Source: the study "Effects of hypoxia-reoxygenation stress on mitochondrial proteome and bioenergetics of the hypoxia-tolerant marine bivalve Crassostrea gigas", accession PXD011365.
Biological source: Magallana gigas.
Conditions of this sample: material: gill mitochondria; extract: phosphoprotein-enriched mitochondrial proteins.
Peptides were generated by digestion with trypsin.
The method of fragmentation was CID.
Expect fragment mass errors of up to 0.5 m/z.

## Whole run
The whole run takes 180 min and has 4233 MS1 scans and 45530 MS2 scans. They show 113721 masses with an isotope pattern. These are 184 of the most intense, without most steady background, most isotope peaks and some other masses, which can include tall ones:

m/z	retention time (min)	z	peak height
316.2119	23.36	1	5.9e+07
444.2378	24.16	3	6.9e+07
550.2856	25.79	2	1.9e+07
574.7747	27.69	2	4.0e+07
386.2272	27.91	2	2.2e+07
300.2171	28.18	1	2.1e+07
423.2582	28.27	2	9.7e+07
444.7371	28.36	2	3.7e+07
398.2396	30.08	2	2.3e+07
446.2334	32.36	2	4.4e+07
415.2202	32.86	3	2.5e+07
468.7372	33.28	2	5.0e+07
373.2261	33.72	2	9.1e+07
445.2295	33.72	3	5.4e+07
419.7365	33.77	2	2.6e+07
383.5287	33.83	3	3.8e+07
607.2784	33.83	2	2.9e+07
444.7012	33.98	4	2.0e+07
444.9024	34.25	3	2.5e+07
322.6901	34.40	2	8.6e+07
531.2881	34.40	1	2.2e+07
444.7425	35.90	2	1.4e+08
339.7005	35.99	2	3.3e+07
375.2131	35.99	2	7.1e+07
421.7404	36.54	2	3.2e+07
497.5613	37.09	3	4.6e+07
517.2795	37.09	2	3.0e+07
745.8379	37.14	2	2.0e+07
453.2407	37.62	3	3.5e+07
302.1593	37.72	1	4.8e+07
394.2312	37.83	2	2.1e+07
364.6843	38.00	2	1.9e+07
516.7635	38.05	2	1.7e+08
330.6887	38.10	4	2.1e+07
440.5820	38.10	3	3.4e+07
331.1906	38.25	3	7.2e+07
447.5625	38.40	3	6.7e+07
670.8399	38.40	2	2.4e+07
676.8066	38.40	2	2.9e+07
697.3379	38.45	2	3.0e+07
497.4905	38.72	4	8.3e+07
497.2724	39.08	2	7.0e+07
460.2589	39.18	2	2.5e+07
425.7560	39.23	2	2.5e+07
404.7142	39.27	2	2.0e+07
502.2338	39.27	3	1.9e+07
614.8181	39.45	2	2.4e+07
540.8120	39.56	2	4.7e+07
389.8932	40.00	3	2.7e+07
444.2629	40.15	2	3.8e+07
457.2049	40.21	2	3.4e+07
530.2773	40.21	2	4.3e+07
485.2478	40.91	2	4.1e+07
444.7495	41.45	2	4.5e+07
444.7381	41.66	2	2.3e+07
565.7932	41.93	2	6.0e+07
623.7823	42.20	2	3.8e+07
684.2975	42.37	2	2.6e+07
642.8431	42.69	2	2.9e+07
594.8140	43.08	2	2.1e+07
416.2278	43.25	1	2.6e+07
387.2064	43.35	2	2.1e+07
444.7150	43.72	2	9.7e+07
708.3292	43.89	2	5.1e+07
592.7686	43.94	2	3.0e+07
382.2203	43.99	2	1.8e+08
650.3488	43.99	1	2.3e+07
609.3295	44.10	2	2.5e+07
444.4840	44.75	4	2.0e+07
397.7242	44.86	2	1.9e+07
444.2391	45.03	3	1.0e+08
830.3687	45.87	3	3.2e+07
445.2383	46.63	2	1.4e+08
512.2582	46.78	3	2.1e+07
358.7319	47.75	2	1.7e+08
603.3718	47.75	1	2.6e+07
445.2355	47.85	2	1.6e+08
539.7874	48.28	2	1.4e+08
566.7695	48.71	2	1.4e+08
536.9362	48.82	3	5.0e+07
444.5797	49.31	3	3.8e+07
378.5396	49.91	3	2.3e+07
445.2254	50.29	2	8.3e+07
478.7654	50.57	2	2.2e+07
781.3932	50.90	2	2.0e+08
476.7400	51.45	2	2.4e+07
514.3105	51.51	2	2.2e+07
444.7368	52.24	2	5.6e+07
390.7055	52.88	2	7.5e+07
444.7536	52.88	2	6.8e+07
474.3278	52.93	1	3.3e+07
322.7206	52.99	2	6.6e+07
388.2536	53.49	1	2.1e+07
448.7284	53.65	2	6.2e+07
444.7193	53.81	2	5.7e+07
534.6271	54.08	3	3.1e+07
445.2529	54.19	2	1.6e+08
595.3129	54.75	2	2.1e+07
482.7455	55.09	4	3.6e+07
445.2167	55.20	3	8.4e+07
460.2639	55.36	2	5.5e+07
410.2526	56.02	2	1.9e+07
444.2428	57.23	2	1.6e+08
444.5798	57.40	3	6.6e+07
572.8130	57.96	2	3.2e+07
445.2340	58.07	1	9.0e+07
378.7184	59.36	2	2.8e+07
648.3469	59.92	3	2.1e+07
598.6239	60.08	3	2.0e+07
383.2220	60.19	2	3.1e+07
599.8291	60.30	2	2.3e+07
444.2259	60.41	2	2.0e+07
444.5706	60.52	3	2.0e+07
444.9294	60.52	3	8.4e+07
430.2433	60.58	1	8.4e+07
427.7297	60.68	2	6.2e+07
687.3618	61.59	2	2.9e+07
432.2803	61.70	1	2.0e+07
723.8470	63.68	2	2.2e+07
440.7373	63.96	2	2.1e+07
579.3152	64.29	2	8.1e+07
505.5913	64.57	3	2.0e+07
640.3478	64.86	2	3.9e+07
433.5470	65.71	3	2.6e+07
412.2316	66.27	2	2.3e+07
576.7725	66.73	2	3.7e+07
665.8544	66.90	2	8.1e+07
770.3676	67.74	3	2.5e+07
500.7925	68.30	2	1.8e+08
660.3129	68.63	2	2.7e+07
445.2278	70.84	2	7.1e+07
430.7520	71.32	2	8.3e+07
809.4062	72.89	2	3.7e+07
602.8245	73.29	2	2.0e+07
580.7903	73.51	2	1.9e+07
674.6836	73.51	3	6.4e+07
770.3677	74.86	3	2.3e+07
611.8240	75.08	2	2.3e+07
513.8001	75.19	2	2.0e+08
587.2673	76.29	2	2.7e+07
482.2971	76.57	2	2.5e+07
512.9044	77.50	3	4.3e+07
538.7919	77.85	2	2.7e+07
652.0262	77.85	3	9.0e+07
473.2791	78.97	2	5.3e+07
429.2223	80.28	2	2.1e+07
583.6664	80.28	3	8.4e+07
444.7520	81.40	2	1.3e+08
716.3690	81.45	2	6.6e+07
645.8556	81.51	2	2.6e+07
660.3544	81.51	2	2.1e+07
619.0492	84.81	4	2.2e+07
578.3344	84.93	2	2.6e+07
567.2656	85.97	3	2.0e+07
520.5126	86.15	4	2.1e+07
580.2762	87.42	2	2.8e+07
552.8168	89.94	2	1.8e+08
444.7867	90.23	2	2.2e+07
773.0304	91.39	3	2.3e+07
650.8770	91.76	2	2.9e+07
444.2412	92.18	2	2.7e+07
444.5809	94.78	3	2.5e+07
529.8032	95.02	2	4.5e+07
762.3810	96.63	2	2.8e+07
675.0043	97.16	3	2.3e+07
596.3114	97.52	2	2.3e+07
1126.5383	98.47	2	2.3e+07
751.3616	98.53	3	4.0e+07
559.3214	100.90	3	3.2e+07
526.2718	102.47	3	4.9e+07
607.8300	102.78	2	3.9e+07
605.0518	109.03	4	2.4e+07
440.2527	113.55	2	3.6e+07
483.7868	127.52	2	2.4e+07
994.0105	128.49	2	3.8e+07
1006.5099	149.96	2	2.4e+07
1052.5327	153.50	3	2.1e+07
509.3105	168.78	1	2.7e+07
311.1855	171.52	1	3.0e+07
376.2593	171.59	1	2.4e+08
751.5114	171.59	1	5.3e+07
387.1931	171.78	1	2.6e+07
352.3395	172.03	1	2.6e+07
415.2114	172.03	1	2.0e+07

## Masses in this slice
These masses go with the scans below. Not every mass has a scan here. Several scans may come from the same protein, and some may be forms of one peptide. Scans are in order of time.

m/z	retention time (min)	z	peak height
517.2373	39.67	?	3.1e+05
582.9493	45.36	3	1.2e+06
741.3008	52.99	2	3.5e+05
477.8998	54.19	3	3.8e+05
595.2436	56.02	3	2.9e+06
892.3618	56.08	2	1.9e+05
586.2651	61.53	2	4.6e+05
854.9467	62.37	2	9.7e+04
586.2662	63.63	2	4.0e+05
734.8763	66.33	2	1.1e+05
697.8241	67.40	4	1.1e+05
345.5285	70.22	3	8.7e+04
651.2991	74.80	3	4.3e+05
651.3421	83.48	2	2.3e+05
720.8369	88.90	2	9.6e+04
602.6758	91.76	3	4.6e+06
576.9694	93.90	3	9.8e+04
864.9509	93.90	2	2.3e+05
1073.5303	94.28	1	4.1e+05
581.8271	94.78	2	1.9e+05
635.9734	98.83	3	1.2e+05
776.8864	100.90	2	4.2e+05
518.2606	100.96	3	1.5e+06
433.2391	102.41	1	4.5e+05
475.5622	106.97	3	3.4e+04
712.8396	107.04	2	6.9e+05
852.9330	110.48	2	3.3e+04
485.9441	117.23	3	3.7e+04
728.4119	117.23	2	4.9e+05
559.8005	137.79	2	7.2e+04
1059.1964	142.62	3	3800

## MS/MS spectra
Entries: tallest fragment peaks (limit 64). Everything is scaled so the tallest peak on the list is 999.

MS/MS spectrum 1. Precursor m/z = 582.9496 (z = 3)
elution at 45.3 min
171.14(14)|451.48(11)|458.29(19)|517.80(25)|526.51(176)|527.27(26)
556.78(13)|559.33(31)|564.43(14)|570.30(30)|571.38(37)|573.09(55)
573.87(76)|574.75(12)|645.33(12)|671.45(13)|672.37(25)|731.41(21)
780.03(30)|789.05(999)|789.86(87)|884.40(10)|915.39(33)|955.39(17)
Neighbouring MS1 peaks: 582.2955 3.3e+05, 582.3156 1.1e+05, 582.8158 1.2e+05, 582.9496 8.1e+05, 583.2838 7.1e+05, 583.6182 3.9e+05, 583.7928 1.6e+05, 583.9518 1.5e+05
Matched peaks:
171.14	b2
517.80	b10^2+
526.51	y15^3+
731.41	y14^2+
780.03	y15-18^2+
789.05	y15^2+
Candidates:
#1 AVN[+0.9840]GDC[+57.0215]TTTIVVGHSSK	possible
Protein: CUB domain-containing protein (CGI_10018548, K1QZK9, Magallana gigas), if the peptide is right

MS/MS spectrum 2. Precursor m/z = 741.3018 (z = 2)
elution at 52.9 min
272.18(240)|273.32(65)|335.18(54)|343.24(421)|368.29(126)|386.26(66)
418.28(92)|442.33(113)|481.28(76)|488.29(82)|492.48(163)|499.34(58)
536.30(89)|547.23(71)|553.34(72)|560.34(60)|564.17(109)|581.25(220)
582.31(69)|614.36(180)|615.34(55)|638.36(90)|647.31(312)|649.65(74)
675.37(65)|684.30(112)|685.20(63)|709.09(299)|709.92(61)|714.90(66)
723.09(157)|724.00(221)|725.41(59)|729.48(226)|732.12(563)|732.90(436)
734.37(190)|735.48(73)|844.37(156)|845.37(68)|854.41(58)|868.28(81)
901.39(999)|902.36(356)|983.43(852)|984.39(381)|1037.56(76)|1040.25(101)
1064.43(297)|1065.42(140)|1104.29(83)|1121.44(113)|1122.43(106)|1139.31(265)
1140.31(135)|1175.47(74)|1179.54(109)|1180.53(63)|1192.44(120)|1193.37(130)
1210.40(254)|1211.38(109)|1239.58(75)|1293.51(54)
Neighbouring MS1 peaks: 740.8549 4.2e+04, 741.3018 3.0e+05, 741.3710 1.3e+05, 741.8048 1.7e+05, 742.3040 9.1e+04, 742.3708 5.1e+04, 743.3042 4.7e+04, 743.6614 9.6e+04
Matched peaks:
272.18	y2
343.24	y3
418.28	b4
442.33	y4
553.34	a5
564.17	b5-17
581.25	b5
582.31	b5 iso1
614.36	y6
615.34	y6 iso1
638.36	b6 or y12-18^2+
647.31	y12^2+
729.48	y7
732.12	p-18^2+
844.37	y8
845.37	y8 iso1
868.28	b8
901.39	y9
902.36	y9 iso1
1040.25	b10
1064.43	y10
1065.42	y10 iso1
1121.44	b11-18
1139.31	b11
1140.31	b11 iso1
1179.54	y11
1180.53	y11 iso1
1192.44	b12-18
1193.37	b12-17
1210.40	b12
1211.38	b12 iso1
1293.51	y12
Candidates:
#1 GMNDYGDDGDVAPR	confident
Protein: Uncharacterized protein (CGI_10027089, K1QJG6, Magallana gigas)

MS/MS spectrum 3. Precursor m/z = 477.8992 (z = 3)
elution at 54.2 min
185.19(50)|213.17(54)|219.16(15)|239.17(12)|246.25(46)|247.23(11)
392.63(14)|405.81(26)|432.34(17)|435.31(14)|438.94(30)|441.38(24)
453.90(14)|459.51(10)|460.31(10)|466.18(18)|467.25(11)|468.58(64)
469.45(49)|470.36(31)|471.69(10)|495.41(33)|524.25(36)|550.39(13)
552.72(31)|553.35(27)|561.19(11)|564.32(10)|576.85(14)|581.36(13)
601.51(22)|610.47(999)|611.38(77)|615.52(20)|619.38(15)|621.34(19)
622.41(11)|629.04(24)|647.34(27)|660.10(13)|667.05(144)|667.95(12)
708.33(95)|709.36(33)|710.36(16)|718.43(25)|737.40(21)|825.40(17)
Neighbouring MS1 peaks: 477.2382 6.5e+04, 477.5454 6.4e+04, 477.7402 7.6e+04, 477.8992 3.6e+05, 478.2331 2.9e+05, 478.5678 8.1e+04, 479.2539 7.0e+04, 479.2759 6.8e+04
Matched peaks:
185.19	a2
213.17	b2
405.81	b8-18^2+
495.41	y8^2+
552.72	y9^2+
610.47	y10^2+
667.05	y11^2+
Candidates:
#1 VLDDISQGHYER	confident
Protein: ATP-binding cassette sub-family D member 3 (CGI_10003984, K1Q8P4, Magallana gigas)

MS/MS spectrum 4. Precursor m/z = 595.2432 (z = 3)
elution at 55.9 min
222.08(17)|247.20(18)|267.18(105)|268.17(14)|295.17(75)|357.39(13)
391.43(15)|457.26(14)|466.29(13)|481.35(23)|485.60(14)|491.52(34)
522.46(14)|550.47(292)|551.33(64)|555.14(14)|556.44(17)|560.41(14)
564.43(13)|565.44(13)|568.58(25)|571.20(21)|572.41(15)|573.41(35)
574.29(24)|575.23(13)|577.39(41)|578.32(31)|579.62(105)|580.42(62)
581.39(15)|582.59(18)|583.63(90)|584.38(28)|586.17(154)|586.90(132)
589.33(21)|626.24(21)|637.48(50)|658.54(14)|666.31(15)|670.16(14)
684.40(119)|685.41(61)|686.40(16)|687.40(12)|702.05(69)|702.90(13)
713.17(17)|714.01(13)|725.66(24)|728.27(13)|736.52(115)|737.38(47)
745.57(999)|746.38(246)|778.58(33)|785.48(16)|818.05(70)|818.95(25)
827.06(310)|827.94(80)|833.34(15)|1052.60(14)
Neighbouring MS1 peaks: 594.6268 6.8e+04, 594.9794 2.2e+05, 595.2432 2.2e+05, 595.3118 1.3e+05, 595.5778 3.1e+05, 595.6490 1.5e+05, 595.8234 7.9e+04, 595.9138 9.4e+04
Matched peaks:
267.18	a2
295.17	b2
579.62	y8^2+ or b9^2+
589.33	p-18^3+
637.48	y9^2+
702.05	y10^2+
736.52	y11-18^2+
745.57	y11^2+
827.06	y12^2+
Candidates:
#1 MYSEDDRFNC[+57.0215]YQR	confident
Protein: Glutathione S-transferase 3, mitochondrial (A0A8W8J7R1, Magallana gigas)

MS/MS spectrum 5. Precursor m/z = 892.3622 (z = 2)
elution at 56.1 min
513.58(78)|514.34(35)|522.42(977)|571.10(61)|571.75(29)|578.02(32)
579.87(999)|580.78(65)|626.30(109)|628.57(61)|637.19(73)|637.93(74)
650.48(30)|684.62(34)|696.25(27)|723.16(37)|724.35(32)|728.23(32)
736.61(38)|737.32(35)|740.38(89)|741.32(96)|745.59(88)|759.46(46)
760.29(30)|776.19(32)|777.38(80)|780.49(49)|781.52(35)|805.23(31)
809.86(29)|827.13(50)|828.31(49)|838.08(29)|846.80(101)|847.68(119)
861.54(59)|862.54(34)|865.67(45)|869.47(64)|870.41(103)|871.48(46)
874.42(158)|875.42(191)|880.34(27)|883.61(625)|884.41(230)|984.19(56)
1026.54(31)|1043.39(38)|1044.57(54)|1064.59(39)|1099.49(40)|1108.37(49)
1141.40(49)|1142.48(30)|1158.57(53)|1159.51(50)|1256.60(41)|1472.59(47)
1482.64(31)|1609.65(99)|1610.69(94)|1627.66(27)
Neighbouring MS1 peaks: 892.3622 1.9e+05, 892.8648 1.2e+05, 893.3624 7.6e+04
Matched peaks:
522.42	y7^2+
579.87	y8^2+ or b9^2+
626.30	b5 or y4
740.38	y5
741.32	b6
745.59	y11^2+
870.41	y6-17
871.48	y6-17 iso1
880.34	b7-17
883.61	p-18^2+
1044.57	b8
1256.60	y9-17
1472.59	y11-17
1609.65	b12
1610.69	b12 iso1
Candidates:
#1 MYSEDDRFNC[+57.0215]YQR	confident
Protein: Glutathione S-transferase 3, mitochondrial (A0A8W8J7R1, Magallana gigas)

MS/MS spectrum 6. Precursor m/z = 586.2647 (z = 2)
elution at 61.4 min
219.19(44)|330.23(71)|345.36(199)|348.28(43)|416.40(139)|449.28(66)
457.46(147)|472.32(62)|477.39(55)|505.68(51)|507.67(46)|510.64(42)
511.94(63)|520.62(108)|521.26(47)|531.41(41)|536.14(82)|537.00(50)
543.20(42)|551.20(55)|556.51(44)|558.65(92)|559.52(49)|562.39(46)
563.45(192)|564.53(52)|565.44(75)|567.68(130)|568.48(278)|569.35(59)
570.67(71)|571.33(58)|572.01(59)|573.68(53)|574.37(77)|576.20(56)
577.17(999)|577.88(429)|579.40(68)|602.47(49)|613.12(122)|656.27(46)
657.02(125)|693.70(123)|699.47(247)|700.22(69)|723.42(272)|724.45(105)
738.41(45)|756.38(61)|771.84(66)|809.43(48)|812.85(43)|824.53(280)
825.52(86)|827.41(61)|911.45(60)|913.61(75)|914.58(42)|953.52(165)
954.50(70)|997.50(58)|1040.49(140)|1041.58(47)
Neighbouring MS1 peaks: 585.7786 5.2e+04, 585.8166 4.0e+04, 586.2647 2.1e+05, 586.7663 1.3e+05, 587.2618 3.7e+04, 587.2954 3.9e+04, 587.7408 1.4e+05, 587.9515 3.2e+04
Matched peaks: nothing assigned
Candidates: no confident match

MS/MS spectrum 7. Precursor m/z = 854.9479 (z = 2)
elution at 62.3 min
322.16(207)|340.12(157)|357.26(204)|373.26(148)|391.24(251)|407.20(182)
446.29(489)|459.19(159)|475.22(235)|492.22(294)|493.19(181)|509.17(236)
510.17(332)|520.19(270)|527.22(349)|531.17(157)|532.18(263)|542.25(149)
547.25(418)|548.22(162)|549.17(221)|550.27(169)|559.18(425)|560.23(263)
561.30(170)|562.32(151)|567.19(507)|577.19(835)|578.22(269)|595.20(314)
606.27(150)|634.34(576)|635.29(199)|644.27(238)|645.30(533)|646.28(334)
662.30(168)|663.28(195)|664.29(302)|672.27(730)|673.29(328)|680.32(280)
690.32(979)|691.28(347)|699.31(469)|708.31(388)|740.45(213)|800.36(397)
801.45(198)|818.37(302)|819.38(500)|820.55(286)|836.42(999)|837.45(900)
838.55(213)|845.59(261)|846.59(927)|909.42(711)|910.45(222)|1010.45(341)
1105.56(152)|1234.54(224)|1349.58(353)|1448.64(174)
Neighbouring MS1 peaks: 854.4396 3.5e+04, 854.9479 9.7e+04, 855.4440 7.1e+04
Matched peaks:
475.22	y4
542.25	a5
699.31	b6
800.36	y7
801.45	y7 iso1
909.42	b8
910.45	b8 iso1
1010.45	y9
1105.56	b10
1234.54	b11
1349.58	b12
1448.64	b13
Candidates:
#1 NREGIEPLPVEDVNK	probable
Protein: Alanine--glyoxylate aminotransferase 2, mitochondrial (A0A8W8K423, Magallana gigas)

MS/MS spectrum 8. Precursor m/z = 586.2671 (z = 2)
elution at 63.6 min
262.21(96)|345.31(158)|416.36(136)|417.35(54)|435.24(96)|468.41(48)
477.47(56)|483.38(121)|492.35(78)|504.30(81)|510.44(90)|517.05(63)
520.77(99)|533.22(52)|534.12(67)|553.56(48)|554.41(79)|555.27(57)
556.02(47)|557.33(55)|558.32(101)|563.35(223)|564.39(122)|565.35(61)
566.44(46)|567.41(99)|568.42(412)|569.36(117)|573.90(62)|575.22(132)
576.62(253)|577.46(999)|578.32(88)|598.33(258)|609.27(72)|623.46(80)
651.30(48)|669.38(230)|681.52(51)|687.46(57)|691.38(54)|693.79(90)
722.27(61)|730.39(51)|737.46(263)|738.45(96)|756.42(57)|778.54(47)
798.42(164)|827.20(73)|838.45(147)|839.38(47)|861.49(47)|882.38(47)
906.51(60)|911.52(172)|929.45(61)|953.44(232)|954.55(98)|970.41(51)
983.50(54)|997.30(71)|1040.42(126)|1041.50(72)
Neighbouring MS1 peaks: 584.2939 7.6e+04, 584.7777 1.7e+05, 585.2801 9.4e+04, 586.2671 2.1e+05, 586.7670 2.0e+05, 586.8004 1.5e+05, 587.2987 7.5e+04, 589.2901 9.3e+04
Matched peaks:
345.31	y3
416.36	y4
417.35	y4 iso1
435.24	b4
477.47	y8^2+
520.77	y9^2+
563.35	y5
577.46	p-18^2+
609.27	b5
737.46	y6
738.45	y6 iso1
756.42	b6
838.45	y7
839.38	y7 iso1
953.44	y8
954.55	y8 iso1
1040.42	y9
1041.50	y9 iso1
Candidates:
#1 MSDTC[+71.0371]FAGIR	probable
Protein: CUB domain-containing protein (CGI_10018548, K1QZK9, Magallana gigas)

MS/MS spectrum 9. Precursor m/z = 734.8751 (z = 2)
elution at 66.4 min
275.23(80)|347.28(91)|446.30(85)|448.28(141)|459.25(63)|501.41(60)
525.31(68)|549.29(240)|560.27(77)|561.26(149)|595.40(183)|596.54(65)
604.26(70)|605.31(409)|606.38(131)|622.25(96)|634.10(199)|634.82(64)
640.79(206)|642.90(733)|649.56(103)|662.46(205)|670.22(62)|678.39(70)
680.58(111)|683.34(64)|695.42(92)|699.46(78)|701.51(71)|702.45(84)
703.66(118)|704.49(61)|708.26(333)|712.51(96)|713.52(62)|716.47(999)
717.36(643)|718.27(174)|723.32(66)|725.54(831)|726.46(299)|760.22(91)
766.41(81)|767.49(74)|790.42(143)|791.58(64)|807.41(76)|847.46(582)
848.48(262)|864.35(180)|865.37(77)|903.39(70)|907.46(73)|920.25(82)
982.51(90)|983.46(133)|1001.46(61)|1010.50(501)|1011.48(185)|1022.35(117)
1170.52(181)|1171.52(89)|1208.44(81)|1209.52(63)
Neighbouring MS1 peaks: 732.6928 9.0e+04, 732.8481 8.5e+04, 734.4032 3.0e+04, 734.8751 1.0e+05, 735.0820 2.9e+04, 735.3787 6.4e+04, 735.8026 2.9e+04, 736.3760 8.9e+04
Matched peaks:
347.28	y3
448.28	y4
459.25	b4
549.29	y5
604.26	b5-18
622.25	b5
642.90	y11^2+
662.46	y6
678.39	y12^2+
725.54	p-18^2+
790.42	y7
791.58	y7 iso1
807.41	b7
847.46	y8
848.48	y8 iso1
903.39	b8-17
920.25	b8
1010.50	y9
1011.48	y9 iso1
1170.52	y10
1171.52	y10 iso1
1209.52	b11
Candidates:
#1 LANC[+57.0215]YGQLTTSIK	confident
Protein: PX domain-containing protein (A0A8W8LBF9, Magallana gigas)

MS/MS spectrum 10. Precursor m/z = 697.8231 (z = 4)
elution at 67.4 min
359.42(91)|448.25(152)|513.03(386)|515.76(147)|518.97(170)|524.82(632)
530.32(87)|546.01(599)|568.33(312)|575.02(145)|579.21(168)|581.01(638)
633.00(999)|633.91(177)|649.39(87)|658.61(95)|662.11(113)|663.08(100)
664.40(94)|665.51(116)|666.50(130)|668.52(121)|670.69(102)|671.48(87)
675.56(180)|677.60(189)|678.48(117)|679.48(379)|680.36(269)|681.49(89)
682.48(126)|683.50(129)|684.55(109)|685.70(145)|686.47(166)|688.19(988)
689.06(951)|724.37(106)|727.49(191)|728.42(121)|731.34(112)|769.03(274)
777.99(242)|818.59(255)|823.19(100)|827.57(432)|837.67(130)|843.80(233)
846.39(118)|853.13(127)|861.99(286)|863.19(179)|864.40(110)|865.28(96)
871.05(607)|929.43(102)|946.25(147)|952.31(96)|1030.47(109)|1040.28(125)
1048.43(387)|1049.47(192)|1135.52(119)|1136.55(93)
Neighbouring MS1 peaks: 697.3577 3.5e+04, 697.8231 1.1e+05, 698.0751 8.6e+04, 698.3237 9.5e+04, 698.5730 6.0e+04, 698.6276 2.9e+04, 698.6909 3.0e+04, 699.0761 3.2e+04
Matched peaks:
448.25	b4-18
524.82	y11^2+
568.33	y12^2+
579.21	y6
581.01	b16^3+
668.52	y14^2+
727.49	b13^2+
777.99	b14^2+
827.57	b15^2+
871.05	b16^2+
1030.47	y11-18
1048.43	y11
1049.47	y11 iso1
1135.52	y12
1136.55	y12 iso1
Candidates:
#1 TNHIGHSGYLNC[+57.0215]VTVSPDGSLC[+57.0215]ASGGK	probable
Protein: Small ribosomal subunit protein RACK1 (CGI_10025934, K1RV41, Magallana gigas)

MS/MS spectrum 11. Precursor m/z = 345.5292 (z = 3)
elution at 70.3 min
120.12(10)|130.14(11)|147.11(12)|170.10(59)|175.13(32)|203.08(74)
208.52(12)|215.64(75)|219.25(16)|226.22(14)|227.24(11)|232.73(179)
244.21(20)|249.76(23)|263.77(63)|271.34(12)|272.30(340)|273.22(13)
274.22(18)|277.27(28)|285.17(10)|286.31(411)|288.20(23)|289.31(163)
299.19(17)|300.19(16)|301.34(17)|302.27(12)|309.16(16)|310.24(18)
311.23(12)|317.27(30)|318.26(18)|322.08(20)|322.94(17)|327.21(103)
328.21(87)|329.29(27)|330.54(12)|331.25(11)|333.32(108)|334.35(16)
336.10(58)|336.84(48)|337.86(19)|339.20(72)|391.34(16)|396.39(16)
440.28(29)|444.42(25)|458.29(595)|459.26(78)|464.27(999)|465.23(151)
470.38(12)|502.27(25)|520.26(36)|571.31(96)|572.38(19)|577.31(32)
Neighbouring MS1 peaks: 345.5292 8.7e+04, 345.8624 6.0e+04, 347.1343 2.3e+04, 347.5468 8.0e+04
Matched peaks:
232.73	y3^2+
286.31	b5^2+
289.31	y4^2+
317.27	a3
327.21	b3-18
333.32	y2
440.28	b4-18
458.29	b4
459.26	b4 iso1
464.27	y3
465.23	y3 iso1
571.31	b5
572.38	b5 iso1
577.31	y4
Candidates:
#1 DKTLIMWK	probable
Protein: Small ribosomal subunit protein RACK1 (CGI_10025934, K1RV41, Magallana gigas)

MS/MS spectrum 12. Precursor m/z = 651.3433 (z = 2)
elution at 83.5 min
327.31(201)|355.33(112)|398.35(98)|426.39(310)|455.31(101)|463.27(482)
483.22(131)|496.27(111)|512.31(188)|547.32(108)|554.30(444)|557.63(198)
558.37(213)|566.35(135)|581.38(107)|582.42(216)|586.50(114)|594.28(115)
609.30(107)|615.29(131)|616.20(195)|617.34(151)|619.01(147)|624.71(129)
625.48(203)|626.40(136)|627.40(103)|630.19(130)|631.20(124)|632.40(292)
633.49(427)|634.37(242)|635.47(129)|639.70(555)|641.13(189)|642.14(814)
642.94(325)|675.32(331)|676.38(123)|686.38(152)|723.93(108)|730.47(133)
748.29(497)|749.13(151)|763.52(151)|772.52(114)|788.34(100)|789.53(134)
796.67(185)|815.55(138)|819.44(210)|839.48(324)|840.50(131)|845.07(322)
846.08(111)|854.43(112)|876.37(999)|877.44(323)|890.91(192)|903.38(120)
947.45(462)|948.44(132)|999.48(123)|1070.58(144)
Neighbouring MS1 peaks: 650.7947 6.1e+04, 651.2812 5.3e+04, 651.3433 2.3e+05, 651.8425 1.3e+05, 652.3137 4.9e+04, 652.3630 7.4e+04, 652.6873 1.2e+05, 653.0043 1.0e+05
Matched peaks:
327.31	a4
355.33	b4
398.35	a5
426.39	b5
463.27	y4
483.22	b6
554.30	b7
566.35	y11^2+
642.14	p-18^2+
748.29	y6
749.13	y6 iso1
819.44	y7
839.48	b9
840.50	b9 iso1
876.37	y8
877.44	y8 iso1
947.45	y9
948.44	y9 iso1
999.48	b10
1070.58	b11
Candidates:
#1 VAALAGAVWC[+57.0215]AGR	confident
Protein: Glutathione S-transferase 3, mitochondrial (A0A8W8J7R1, Magallana gigas)

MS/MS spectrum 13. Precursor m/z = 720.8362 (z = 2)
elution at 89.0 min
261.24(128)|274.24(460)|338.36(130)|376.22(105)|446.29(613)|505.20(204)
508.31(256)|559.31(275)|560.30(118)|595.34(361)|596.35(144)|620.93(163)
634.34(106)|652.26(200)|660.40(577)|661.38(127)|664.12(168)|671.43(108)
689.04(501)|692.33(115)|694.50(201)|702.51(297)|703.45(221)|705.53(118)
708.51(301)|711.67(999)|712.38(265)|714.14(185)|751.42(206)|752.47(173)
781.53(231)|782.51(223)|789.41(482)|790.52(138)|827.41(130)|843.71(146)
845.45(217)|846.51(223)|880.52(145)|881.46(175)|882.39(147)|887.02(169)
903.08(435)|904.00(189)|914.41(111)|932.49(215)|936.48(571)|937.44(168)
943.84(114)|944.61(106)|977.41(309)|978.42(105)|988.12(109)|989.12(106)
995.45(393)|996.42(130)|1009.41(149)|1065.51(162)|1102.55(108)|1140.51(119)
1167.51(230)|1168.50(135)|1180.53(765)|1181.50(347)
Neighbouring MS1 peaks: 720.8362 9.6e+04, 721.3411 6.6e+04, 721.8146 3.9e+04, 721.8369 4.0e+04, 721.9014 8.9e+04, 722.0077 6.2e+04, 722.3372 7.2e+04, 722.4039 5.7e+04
Matched peaks:
261.24	b2
274.24	y2
376.22	b3
446.29	y4
505.20	b4
559.31	y5
560.30	y5 iso1
634.34	b5-18
652.26	b5
660.40	y6
661.38	y6 iso1
711.67	p-18^2+
789.41	y7
790.52	y7 iso1
936.48	y8
937.44	y8 iso1
977.41	b8-18
978.42	b8-18 iso1
995.45	b8
996.42	b8 iso1
1065.51	y9
1167.51	b10
1168.50	b10 iso1
1180.53	y10
1181.50	y10 iso1
Candidates:
#1 LM[+15.9949]DEFETIGDVR	confident
Protein: Alanine--glyoxylate aminotransferase 2, mitochondrial (A0A8W8K423, Magallana gigas)

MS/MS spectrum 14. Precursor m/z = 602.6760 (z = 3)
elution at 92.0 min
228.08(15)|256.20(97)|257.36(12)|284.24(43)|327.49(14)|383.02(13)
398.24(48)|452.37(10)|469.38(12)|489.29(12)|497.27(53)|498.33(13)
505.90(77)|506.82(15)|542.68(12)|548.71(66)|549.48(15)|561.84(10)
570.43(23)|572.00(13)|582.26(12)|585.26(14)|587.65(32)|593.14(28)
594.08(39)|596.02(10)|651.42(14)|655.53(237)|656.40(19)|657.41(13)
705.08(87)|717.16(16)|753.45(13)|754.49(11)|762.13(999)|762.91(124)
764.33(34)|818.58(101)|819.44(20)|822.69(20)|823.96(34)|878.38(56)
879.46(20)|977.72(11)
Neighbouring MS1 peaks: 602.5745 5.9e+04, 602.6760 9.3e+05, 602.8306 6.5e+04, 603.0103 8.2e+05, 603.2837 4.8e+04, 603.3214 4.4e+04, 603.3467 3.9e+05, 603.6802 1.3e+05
Matched peaks:
256.20	a3
284.24	b3
398.24	b4
497.27	b10-18^2+
548.71	y10^2+
705.08	y13^2+
762.13	y14^2+
878.38	y8-18
Candidates:
#1 ALVNALKTVTYEGLTGR	confident
Protein: Glutamate receptor, ionotropic kainate 2 (A0A8W8J3Q2, Magallana gigas)

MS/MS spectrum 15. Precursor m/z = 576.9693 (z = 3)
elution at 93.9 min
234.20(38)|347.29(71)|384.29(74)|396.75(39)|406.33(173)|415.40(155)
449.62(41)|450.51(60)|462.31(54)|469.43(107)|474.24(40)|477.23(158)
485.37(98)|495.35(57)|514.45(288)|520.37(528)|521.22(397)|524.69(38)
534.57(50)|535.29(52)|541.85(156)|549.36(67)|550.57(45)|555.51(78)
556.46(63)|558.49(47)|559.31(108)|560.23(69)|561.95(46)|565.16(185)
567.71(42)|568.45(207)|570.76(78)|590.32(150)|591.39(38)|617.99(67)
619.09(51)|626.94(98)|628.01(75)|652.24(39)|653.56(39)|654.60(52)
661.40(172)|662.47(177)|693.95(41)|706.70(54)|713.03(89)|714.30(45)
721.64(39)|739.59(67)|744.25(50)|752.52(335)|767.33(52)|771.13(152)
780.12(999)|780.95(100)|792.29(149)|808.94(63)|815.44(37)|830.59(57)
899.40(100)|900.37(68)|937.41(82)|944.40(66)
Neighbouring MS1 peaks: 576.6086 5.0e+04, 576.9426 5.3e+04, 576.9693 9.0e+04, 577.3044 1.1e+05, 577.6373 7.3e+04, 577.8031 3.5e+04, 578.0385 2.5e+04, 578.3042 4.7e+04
Matched peaks:
234.20	y2
406.33	y4
469.43	b10^2+
477.23	y5
495.35	b5
590.32	y6
591.39	y6 iso1
626.94	b13^2+
661.40	y7
662.47	b14^2+
713.03	b15^2+
752.52	b8
780.12	y16^2+
792.29	y8 or b17^2+
937.41	b10
Candidates:
#1 AVPNIGEANAMALATASK	confident
Protein: pyridoxal 5'-phosphate synthase (CGI_10028532, K1QPQ6, Magallana gigas)

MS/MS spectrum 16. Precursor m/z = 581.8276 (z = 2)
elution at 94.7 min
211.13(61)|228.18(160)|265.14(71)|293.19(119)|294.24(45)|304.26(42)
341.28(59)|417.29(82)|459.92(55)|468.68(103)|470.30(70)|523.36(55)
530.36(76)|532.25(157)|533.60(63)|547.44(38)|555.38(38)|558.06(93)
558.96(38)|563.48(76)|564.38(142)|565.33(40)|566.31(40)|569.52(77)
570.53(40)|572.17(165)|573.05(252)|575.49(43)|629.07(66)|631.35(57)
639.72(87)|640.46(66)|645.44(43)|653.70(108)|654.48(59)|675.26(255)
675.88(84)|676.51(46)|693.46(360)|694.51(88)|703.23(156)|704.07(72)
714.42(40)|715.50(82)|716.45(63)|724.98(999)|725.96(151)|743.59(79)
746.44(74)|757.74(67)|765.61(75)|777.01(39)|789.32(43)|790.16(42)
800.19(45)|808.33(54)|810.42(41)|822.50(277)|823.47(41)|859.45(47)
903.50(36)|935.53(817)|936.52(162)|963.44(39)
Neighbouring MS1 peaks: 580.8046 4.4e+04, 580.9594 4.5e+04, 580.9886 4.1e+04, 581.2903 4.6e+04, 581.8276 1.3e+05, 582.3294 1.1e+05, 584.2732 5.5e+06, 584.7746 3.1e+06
Matched peaks:
211.13	b2-17
228.18	b2
304.26	y2
341.28	b3
417.29	y3
470.30	b4
530.36	y4
532.25	y8^2+
573.05	p-18^2+
693.46	y5
694.51	y5 iso1
746.44	b6
822.50	y6
823.47	y6 iso1
859.45	b7
935.53	y7
936.52	y7 iso1
Candidates:
#1 VQLEYILER	confident
Protein: ATP-binding cassette sub-family D member 3 (CGI_10003984, K1Q8P4, Magallana gigas)

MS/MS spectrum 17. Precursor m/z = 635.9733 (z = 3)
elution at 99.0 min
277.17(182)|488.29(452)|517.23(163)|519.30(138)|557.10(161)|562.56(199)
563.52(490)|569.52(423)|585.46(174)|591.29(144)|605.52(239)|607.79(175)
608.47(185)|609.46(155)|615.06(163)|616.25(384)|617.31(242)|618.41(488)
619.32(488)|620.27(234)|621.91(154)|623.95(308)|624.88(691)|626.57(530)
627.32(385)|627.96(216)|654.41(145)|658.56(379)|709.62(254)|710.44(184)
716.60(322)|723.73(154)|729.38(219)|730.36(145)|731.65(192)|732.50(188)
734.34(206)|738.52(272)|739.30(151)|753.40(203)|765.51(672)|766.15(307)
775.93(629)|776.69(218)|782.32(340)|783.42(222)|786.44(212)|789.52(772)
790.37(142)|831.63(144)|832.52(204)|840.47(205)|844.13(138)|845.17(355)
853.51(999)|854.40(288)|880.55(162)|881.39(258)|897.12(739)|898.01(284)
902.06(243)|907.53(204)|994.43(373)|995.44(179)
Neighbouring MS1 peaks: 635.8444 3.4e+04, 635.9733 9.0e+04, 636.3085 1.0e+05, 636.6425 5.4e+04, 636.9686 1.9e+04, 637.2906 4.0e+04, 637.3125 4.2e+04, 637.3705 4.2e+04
Matched peaks:
488.29	y4
569.52	y13^3+
591.29	b5
619.32	y5
620.27	y5 iso1
658.56	y10^2+
738.52	b6
782.32	y6
783.42	y6 iso1
789.52	y12^2+
853.51	y13^2+
880.55	b14^2+
897.12	y14^2+
Candidates:
#1 LSQDFFKEEYMLNNK	confident
Protein: 3-hydroxyisobutyryl-CoA hydrolase, mitochondrial (A0A8W8N724, Magallana gigas)

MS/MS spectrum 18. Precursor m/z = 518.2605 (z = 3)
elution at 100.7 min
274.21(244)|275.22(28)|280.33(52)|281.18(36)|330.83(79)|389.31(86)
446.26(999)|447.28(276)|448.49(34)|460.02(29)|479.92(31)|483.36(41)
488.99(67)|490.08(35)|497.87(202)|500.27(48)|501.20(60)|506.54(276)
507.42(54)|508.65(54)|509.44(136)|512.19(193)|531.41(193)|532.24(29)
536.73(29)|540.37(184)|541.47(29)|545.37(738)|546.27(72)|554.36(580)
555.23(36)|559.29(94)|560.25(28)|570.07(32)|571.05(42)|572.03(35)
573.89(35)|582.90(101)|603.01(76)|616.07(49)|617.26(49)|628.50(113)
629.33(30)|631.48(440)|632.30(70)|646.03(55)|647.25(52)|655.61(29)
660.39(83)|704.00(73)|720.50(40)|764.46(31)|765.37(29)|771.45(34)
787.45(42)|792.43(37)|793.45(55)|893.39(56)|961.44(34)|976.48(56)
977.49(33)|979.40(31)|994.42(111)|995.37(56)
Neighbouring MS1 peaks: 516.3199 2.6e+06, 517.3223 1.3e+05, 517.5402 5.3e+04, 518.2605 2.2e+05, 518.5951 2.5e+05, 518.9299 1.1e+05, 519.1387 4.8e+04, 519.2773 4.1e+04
Against scan 13, this peptide measures about 112.10 Da heavier. The peaks in common include scan 13's y2, y4, y5 and y6. Moved by the same mass: that scan's b4 to 617.26 (b5 here), b5 to 764.46 (b6 here).
Matched peaks:
274.21	y2
330.83	y6^2+
389.31	y3
446.26	y4
497.87	b8^2+
512.19	p-18^3+
545.37	b9-18^2+
554.36	b9^2+
559.29	y5
560.25	y5 iso1
582.90	b10^2+
617.26	b5
631.48	b11-18^2+
660.39	y6
764.46	b6
893.39	b7
976.48	b8-18
994.42	b8
995.37	b8 iso1
Candidates:
#1 KLMDEFETIGDVR	confident
Protein: Alanine--glyoxylate aminotransferase 2, mitochondrial (A0A8W8K423, Magallana gigas)

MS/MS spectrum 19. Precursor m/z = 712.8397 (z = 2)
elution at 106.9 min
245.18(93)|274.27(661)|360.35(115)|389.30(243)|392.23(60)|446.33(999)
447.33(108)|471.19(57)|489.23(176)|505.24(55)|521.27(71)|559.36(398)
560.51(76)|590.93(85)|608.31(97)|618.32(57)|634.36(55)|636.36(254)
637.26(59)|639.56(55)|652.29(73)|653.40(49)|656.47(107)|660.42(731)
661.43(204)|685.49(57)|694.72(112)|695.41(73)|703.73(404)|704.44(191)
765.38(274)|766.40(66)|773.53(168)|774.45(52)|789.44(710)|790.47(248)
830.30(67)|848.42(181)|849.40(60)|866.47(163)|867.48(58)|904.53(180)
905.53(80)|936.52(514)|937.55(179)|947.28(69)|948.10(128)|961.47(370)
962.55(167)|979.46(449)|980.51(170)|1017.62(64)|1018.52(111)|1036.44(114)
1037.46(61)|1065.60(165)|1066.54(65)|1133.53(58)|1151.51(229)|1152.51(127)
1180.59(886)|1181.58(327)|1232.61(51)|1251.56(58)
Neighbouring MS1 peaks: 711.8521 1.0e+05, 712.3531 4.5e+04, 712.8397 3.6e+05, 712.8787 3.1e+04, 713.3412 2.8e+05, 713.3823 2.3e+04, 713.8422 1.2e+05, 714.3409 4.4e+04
Against scan 13, this peptide measures about 15.99 Da lighter. Shared peaks include that scan's y2, y4, y5, y6, y7, y8, y9 and y10. Moved by the same mass: that scan's b2 to 245.18, b3 to 360.35, b4 to 489.23, b5 to 636.36, b8 to 979.46.
Matched peaks:
245.18	b2
274.27	y2
360.35	b3
389.30	y3
446.33	y4
447.33	y4 iso1
471.19	b4-18
489.23	b4
559.36	y5
560.51	y5 iso1
590.93	y10^2+
608.31	a5
618.32	b5-18
636.36	b5
637.26	b5 iso1
656.47	y11^2+
660.42	y6
661.43	y6 iso1
703.73	p-18^2+
765.38	b6
766.40	b6 iso1
789.44	y7
790.47	y7 iso1
848.42	b7-18
866.47	b7
867.48	b7 iso1
936.52	y8
937.55	y8 iso1
961.47	b8-18
962.55	b8-18 iso1
979.46	b8
980.51	b8 iso1
1018.52	b9-18
1036.44	b9
1037.46	b9 iso1
1065.60	y9
1066.54	y9 iso1
1133.53	b10-18
1151.51	b10
1152.51	b10 iso1
1180.59	y10
1181.58	y10 iso1
1232.61	b11-18
Candidates:
#1 LMDEFETIGDVR	confident
Protein: Alanine--glyoxylate aminotransferase 2, mitochondrial (A0A8W8K423, Magallana gigas)

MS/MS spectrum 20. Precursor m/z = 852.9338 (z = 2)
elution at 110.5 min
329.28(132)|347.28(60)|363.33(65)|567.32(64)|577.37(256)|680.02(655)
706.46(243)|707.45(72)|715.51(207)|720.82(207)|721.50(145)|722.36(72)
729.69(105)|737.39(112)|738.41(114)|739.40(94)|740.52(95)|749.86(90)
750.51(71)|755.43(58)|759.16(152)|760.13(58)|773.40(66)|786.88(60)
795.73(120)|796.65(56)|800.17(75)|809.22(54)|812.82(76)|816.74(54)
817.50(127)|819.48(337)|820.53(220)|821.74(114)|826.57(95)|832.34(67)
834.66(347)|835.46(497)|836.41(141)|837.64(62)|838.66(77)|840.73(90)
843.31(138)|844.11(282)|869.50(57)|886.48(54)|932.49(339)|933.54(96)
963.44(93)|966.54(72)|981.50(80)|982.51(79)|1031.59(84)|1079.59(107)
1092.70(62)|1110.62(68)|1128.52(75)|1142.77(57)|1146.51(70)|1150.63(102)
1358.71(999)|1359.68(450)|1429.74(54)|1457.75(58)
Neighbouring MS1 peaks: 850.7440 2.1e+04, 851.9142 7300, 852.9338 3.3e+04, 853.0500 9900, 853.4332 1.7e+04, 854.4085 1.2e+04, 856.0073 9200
Matched peaks:
329.28	b4-18
347.28	b4
363.33	y3
577.37	y5
680.02	y12^2+
706.46	y6
707.45	y6 iso1
715.51	y13^2+
755.43	b8-18
759.16	y14^2+
773.40	b8
819.48	y7
820.53	y7 iso1
844.11	p-18^2+
886.48	b9
932.49	y8
933.54	y8 iso1
981.50	b10-18
1031.59	y9
1110.62	b11-18
1128.52	b11
1146.51	y10
1358.71	y12
1359.68	y12 iso1
1457.75	b14
Candidates:
#1 STSAPDDVILETIDTK	confident
Protein: 3-hydroxyisobutyryl-CoA hydrolase, mitochondrial (A0A8W8N724, Magallana gigas)

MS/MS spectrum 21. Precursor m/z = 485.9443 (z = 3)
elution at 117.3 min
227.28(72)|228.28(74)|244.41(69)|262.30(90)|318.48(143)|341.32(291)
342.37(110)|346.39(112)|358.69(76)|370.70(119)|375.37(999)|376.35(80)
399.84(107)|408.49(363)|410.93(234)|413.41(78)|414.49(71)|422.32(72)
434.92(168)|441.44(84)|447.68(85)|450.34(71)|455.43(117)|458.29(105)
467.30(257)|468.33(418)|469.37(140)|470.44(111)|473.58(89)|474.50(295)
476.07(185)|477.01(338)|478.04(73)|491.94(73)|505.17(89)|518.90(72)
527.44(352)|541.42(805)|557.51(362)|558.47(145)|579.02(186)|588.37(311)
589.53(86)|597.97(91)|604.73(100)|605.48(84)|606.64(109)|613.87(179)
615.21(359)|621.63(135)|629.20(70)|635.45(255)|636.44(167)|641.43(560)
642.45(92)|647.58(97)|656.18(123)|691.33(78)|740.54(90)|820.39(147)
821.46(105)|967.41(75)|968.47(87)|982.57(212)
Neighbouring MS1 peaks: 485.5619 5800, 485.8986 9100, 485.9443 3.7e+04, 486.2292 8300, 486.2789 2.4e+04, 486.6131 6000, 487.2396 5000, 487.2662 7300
Matched peaks:
227.28	b2
228.28	b4^2+
262.30	y2
358.69	y6^2+
370.70	b7^2+
375.37	y3
376.35	y3 iso1
408.49	y7^2+
434.92	b8^2+
455.43	b4
474.50	y4
491.94	b9^2+
541.42	b10^2+
588.37	y5
589.53	y5 iso1
597.97	b11^2+
615.21	y11^2+
641.43	b6 or b12^2+
740.54	b7
982.57	b9
Candidates:
#1 LLDIGEVQNVISR	confident
Protein: Sulfhydryl light chain (A0A8W8I9X7, Magallana gigas)

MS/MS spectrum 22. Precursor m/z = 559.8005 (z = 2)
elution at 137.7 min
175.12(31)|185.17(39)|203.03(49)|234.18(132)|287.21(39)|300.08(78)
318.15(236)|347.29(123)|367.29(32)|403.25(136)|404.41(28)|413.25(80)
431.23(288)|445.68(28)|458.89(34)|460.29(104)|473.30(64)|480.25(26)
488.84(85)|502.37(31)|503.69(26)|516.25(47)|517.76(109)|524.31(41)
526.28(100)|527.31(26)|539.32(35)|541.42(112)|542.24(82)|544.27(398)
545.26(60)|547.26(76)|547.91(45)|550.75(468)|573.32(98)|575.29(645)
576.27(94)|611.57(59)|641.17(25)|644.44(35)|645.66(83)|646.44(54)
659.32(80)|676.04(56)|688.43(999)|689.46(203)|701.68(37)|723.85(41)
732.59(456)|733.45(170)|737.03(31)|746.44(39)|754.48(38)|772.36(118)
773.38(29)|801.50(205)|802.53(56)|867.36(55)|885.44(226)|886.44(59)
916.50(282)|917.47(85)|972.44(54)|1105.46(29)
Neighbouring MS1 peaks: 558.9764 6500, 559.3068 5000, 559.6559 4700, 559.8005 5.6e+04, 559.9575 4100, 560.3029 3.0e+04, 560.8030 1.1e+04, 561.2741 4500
Matched peaks:
175.12	a2
185.17	b2-18
203.03	b2
234.18	y2
300.08	b3-18
318.15	b3
347.29	y3
403.25	a4
413.25	b4-18
431.23	b4
458.89	y8^2+
460.29	y4
502.37	y9^2+
516.25	a5
526.28	b5-18
527.31	b5-18 iso1
544.27	b5
545.26	b5 iso1
550.75	p-18^2+
575.29	y5
576.27	y5 iso1
659.32	b6
688.43	y6
689.46	y6 iso1
754.48	b7-18
772.36	b7
773.38	b7 iso1
801.50	y7
802.53	y7 iso1
867.36	b8-18
885.44	b8
886.44	b8 iso1
916.50	y8
917.47	y8 iso1
972.44	b9
Candidates:
#1 DSDLLDILSK	confident
Protein: ATP-binding cassette sub-family D member 3 (CGI_10003984, K1Q8P4, Magallana gigas)

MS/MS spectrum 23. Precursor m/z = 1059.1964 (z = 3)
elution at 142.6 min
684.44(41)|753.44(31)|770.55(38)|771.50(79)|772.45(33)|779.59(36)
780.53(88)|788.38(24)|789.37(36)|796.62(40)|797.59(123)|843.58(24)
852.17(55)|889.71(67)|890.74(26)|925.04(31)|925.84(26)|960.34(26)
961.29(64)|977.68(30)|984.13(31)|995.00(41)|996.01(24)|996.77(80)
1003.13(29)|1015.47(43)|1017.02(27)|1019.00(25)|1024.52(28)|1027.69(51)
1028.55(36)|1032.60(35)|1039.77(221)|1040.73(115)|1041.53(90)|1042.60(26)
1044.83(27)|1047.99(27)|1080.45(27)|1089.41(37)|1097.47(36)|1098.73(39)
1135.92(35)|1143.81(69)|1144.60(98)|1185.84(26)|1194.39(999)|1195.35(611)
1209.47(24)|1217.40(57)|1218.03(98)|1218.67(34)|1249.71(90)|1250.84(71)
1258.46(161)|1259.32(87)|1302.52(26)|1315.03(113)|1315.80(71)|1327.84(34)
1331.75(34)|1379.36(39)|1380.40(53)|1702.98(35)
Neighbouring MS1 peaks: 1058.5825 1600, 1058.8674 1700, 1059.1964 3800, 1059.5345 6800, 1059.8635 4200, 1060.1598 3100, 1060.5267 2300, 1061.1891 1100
Matched peaks:
789.37	b7
889.71	y18^2+
925.04	y19^2+
1039.77	y22^2+
1097.47	y10
1098.73	b10
1194.39	y25^2+
1258.46	y26^2+
1315.03	y27^2+
1379.36	y28^2+
Candidates:
#1 TDN[+0.9840]SELQPLVSAAAPAAAAVVTQDDHGSPTIK	possible
#2 TDNSELQ[+0.9840]PLVSAAAPAAAAVVTQDDHGSPTIK	unlikely
These differ only in where the modification sits.
Protein: CUB domain-containing protein (CGI_10018548, K1QZK9, Magallana gigas)

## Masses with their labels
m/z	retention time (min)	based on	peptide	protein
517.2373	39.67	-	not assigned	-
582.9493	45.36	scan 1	AVN[+0.9840]GDC[+57.0215]TTTIVVGHSSK (uncertain)	CUB domain-containing protein (K1QZK9), if the peptide is right
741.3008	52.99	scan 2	GMNDYGDDGDVAPR	Uncharacterized protein (K1QJG6)
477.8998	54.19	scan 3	VLDDISQGHYER	ATP-binding cassette sub-family D member 3 (K1Q8P4)
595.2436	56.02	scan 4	MYSEDDRFNC[+57.0215]YQR	Glutathione S-transferase 3, mitochondrial (A0A8W8J7R1)
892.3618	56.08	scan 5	MYSEDDRFNC[+57.0215]YQR	Glutathione S-transferase 3, mitochondrial (A0A8W8J7R1)
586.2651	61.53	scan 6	not assigned	-
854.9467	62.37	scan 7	NREGIEPLPVEDVNK	Alanine--glyoxylate aminotransferase 2, mitochondrial (A0A8W8K423)
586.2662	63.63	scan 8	MSDTC[+71.0371]FAGIR	CUB domain-containing protein (K1QZK9)
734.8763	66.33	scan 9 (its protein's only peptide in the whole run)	LANC[+57.0215]YGQLTTSIK	PX domain-containing protein (A0A8W8LBF9) (rests on one peptide)
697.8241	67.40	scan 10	TNHIGHSGYLNC[+57.0215]VTVSPDGSLC[+57.0215]ASGGK	Small ribosomal subunit protein RACK1 (K1RV41)
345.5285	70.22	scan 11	DKTLIMWK	Small ribosomal subunit protein RACK1 (K1RV41)
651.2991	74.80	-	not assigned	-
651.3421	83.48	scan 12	VAALAGAVWC[+57.0215]AGR	Glutathione S-transferase 3, mitochondrial (A0A8W8J7R1)
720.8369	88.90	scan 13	LM[+15.9949]DEFETIGDVR	Alanine--glyoxylate aminotransferase 2, mitochondrial (A0A8W8K423)
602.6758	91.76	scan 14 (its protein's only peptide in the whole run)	ALVNALKTVTYEGLTGR	Glutamate receptor, ionotropic kainate 2 (A0A8W8J3Q2) (rests on one peptide)
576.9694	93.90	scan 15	AVPNIGEANAMALATASK	pyridoxal 5'-phosphate synthase (K1QPQ6)
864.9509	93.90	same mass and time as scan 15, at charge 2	AVPNIGEANAMALATASK	pyridoxal 5'-phosphate synthase (K1QPQ6)
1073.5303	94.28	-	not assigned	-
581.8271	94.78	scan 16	VQLEYILER	ATP-binding cassette sub-family D member 3 (K1Q8P4)
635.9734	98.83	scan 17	LSQDFFKEEYMLNNK	3-hydroxyisobutyryl-CoA hydrolase, mitochondrial (A0A8W8N724)
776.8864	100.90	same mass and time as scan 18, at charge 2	KLMDEFETIGDVR	Alanine--glyoxylate aminotransferase 2, mitochondrial (A0A8W8K423)
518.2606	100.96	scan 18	KLMDEFETIGDVR	Alanine--glyoxylate aminotransferase 2, mitochondrial (A0A8W8K423)
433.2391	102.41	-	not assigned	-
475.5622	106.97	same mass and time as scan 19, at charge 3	LMDEFETIGDVR	Alanine--glyoxylate aminotransferase 2, mitochondrial (A0A8W8K423)
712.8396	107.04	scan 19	LMDEFETIGDVR	Alanine--glyoxylate aminotransferase 2, mitochondrial (A0A8W8K423)
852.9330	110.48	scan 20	STSAPDDVILETIDTK	3-hydroxyisobutyryl-CoA hydrolase, mitochondrial (A0A8W8N724)
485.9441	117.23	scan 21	LLDIGEVQNVISR	Sulfhydryl light chain (A0A8W8I9X7)
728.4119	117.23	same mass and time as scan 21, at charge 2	LLDIGEVQNVISR	Sulfhydryl light chain (A0A8W8I9X7)
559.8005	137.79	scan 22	DSDLLDILSK	ATP-binding cassette sub-family D member 3 (K1Q8P4)
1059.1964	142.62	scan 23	TDN[+0.9840]SELQPLVSAAAPAAAAVVTQDDHGSPTIK (site uncertain)	CUB domain-containing protein (K1QZK9)

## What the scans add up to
- Scans 3, 16 and 22: 3 peptides of ATP-binding cassette sub-family D member 3 (CGI_10003984, K1Q8P4, Magallana gigas). These scans cover residues 397-408 and 538-556 of its 658 residues.
- Scans 4, 5 and 12: 2 peptides of Glutathione S-transferase 3, mitochondrial (A0A8W8J7R1, Magallana gigas). These scans cover residues 47-59 and 85-97 of its 142 residues.
- Scans 7, 13, 18 and 19: 3 peptides of Alanine--glyoxylate aminotransferase 2, mitochondrial (A0A8W8K423, Magallana gigas). These scans cover residues 397-409 and 422-436 of its 486 residues.
- Scans 8 and 23: 2 peptides of CUB domain-containing protein (CGI_10018548, K1QZK9, Magallana gigas). These scans cover residues 179-188 and 325-356 of its 370 residues. Scan 1 may belong here too.
- Scans 10 and 11: 2 peptides of Small ribosomal subunit protein RACK1 (CGI_10025934, K1RV41, Magallana gigas). These scans cover residues 37-44 and 186-212 of its 317 residues.
- Scans 17 and 20: 2 peptides of 3-hydroxyisobutyryl-CoA hydrolase, mitochondrial (A0A8W8N724, Magallana gigas). These scans cover residues 75-90 and 157-171 of its 431 residues.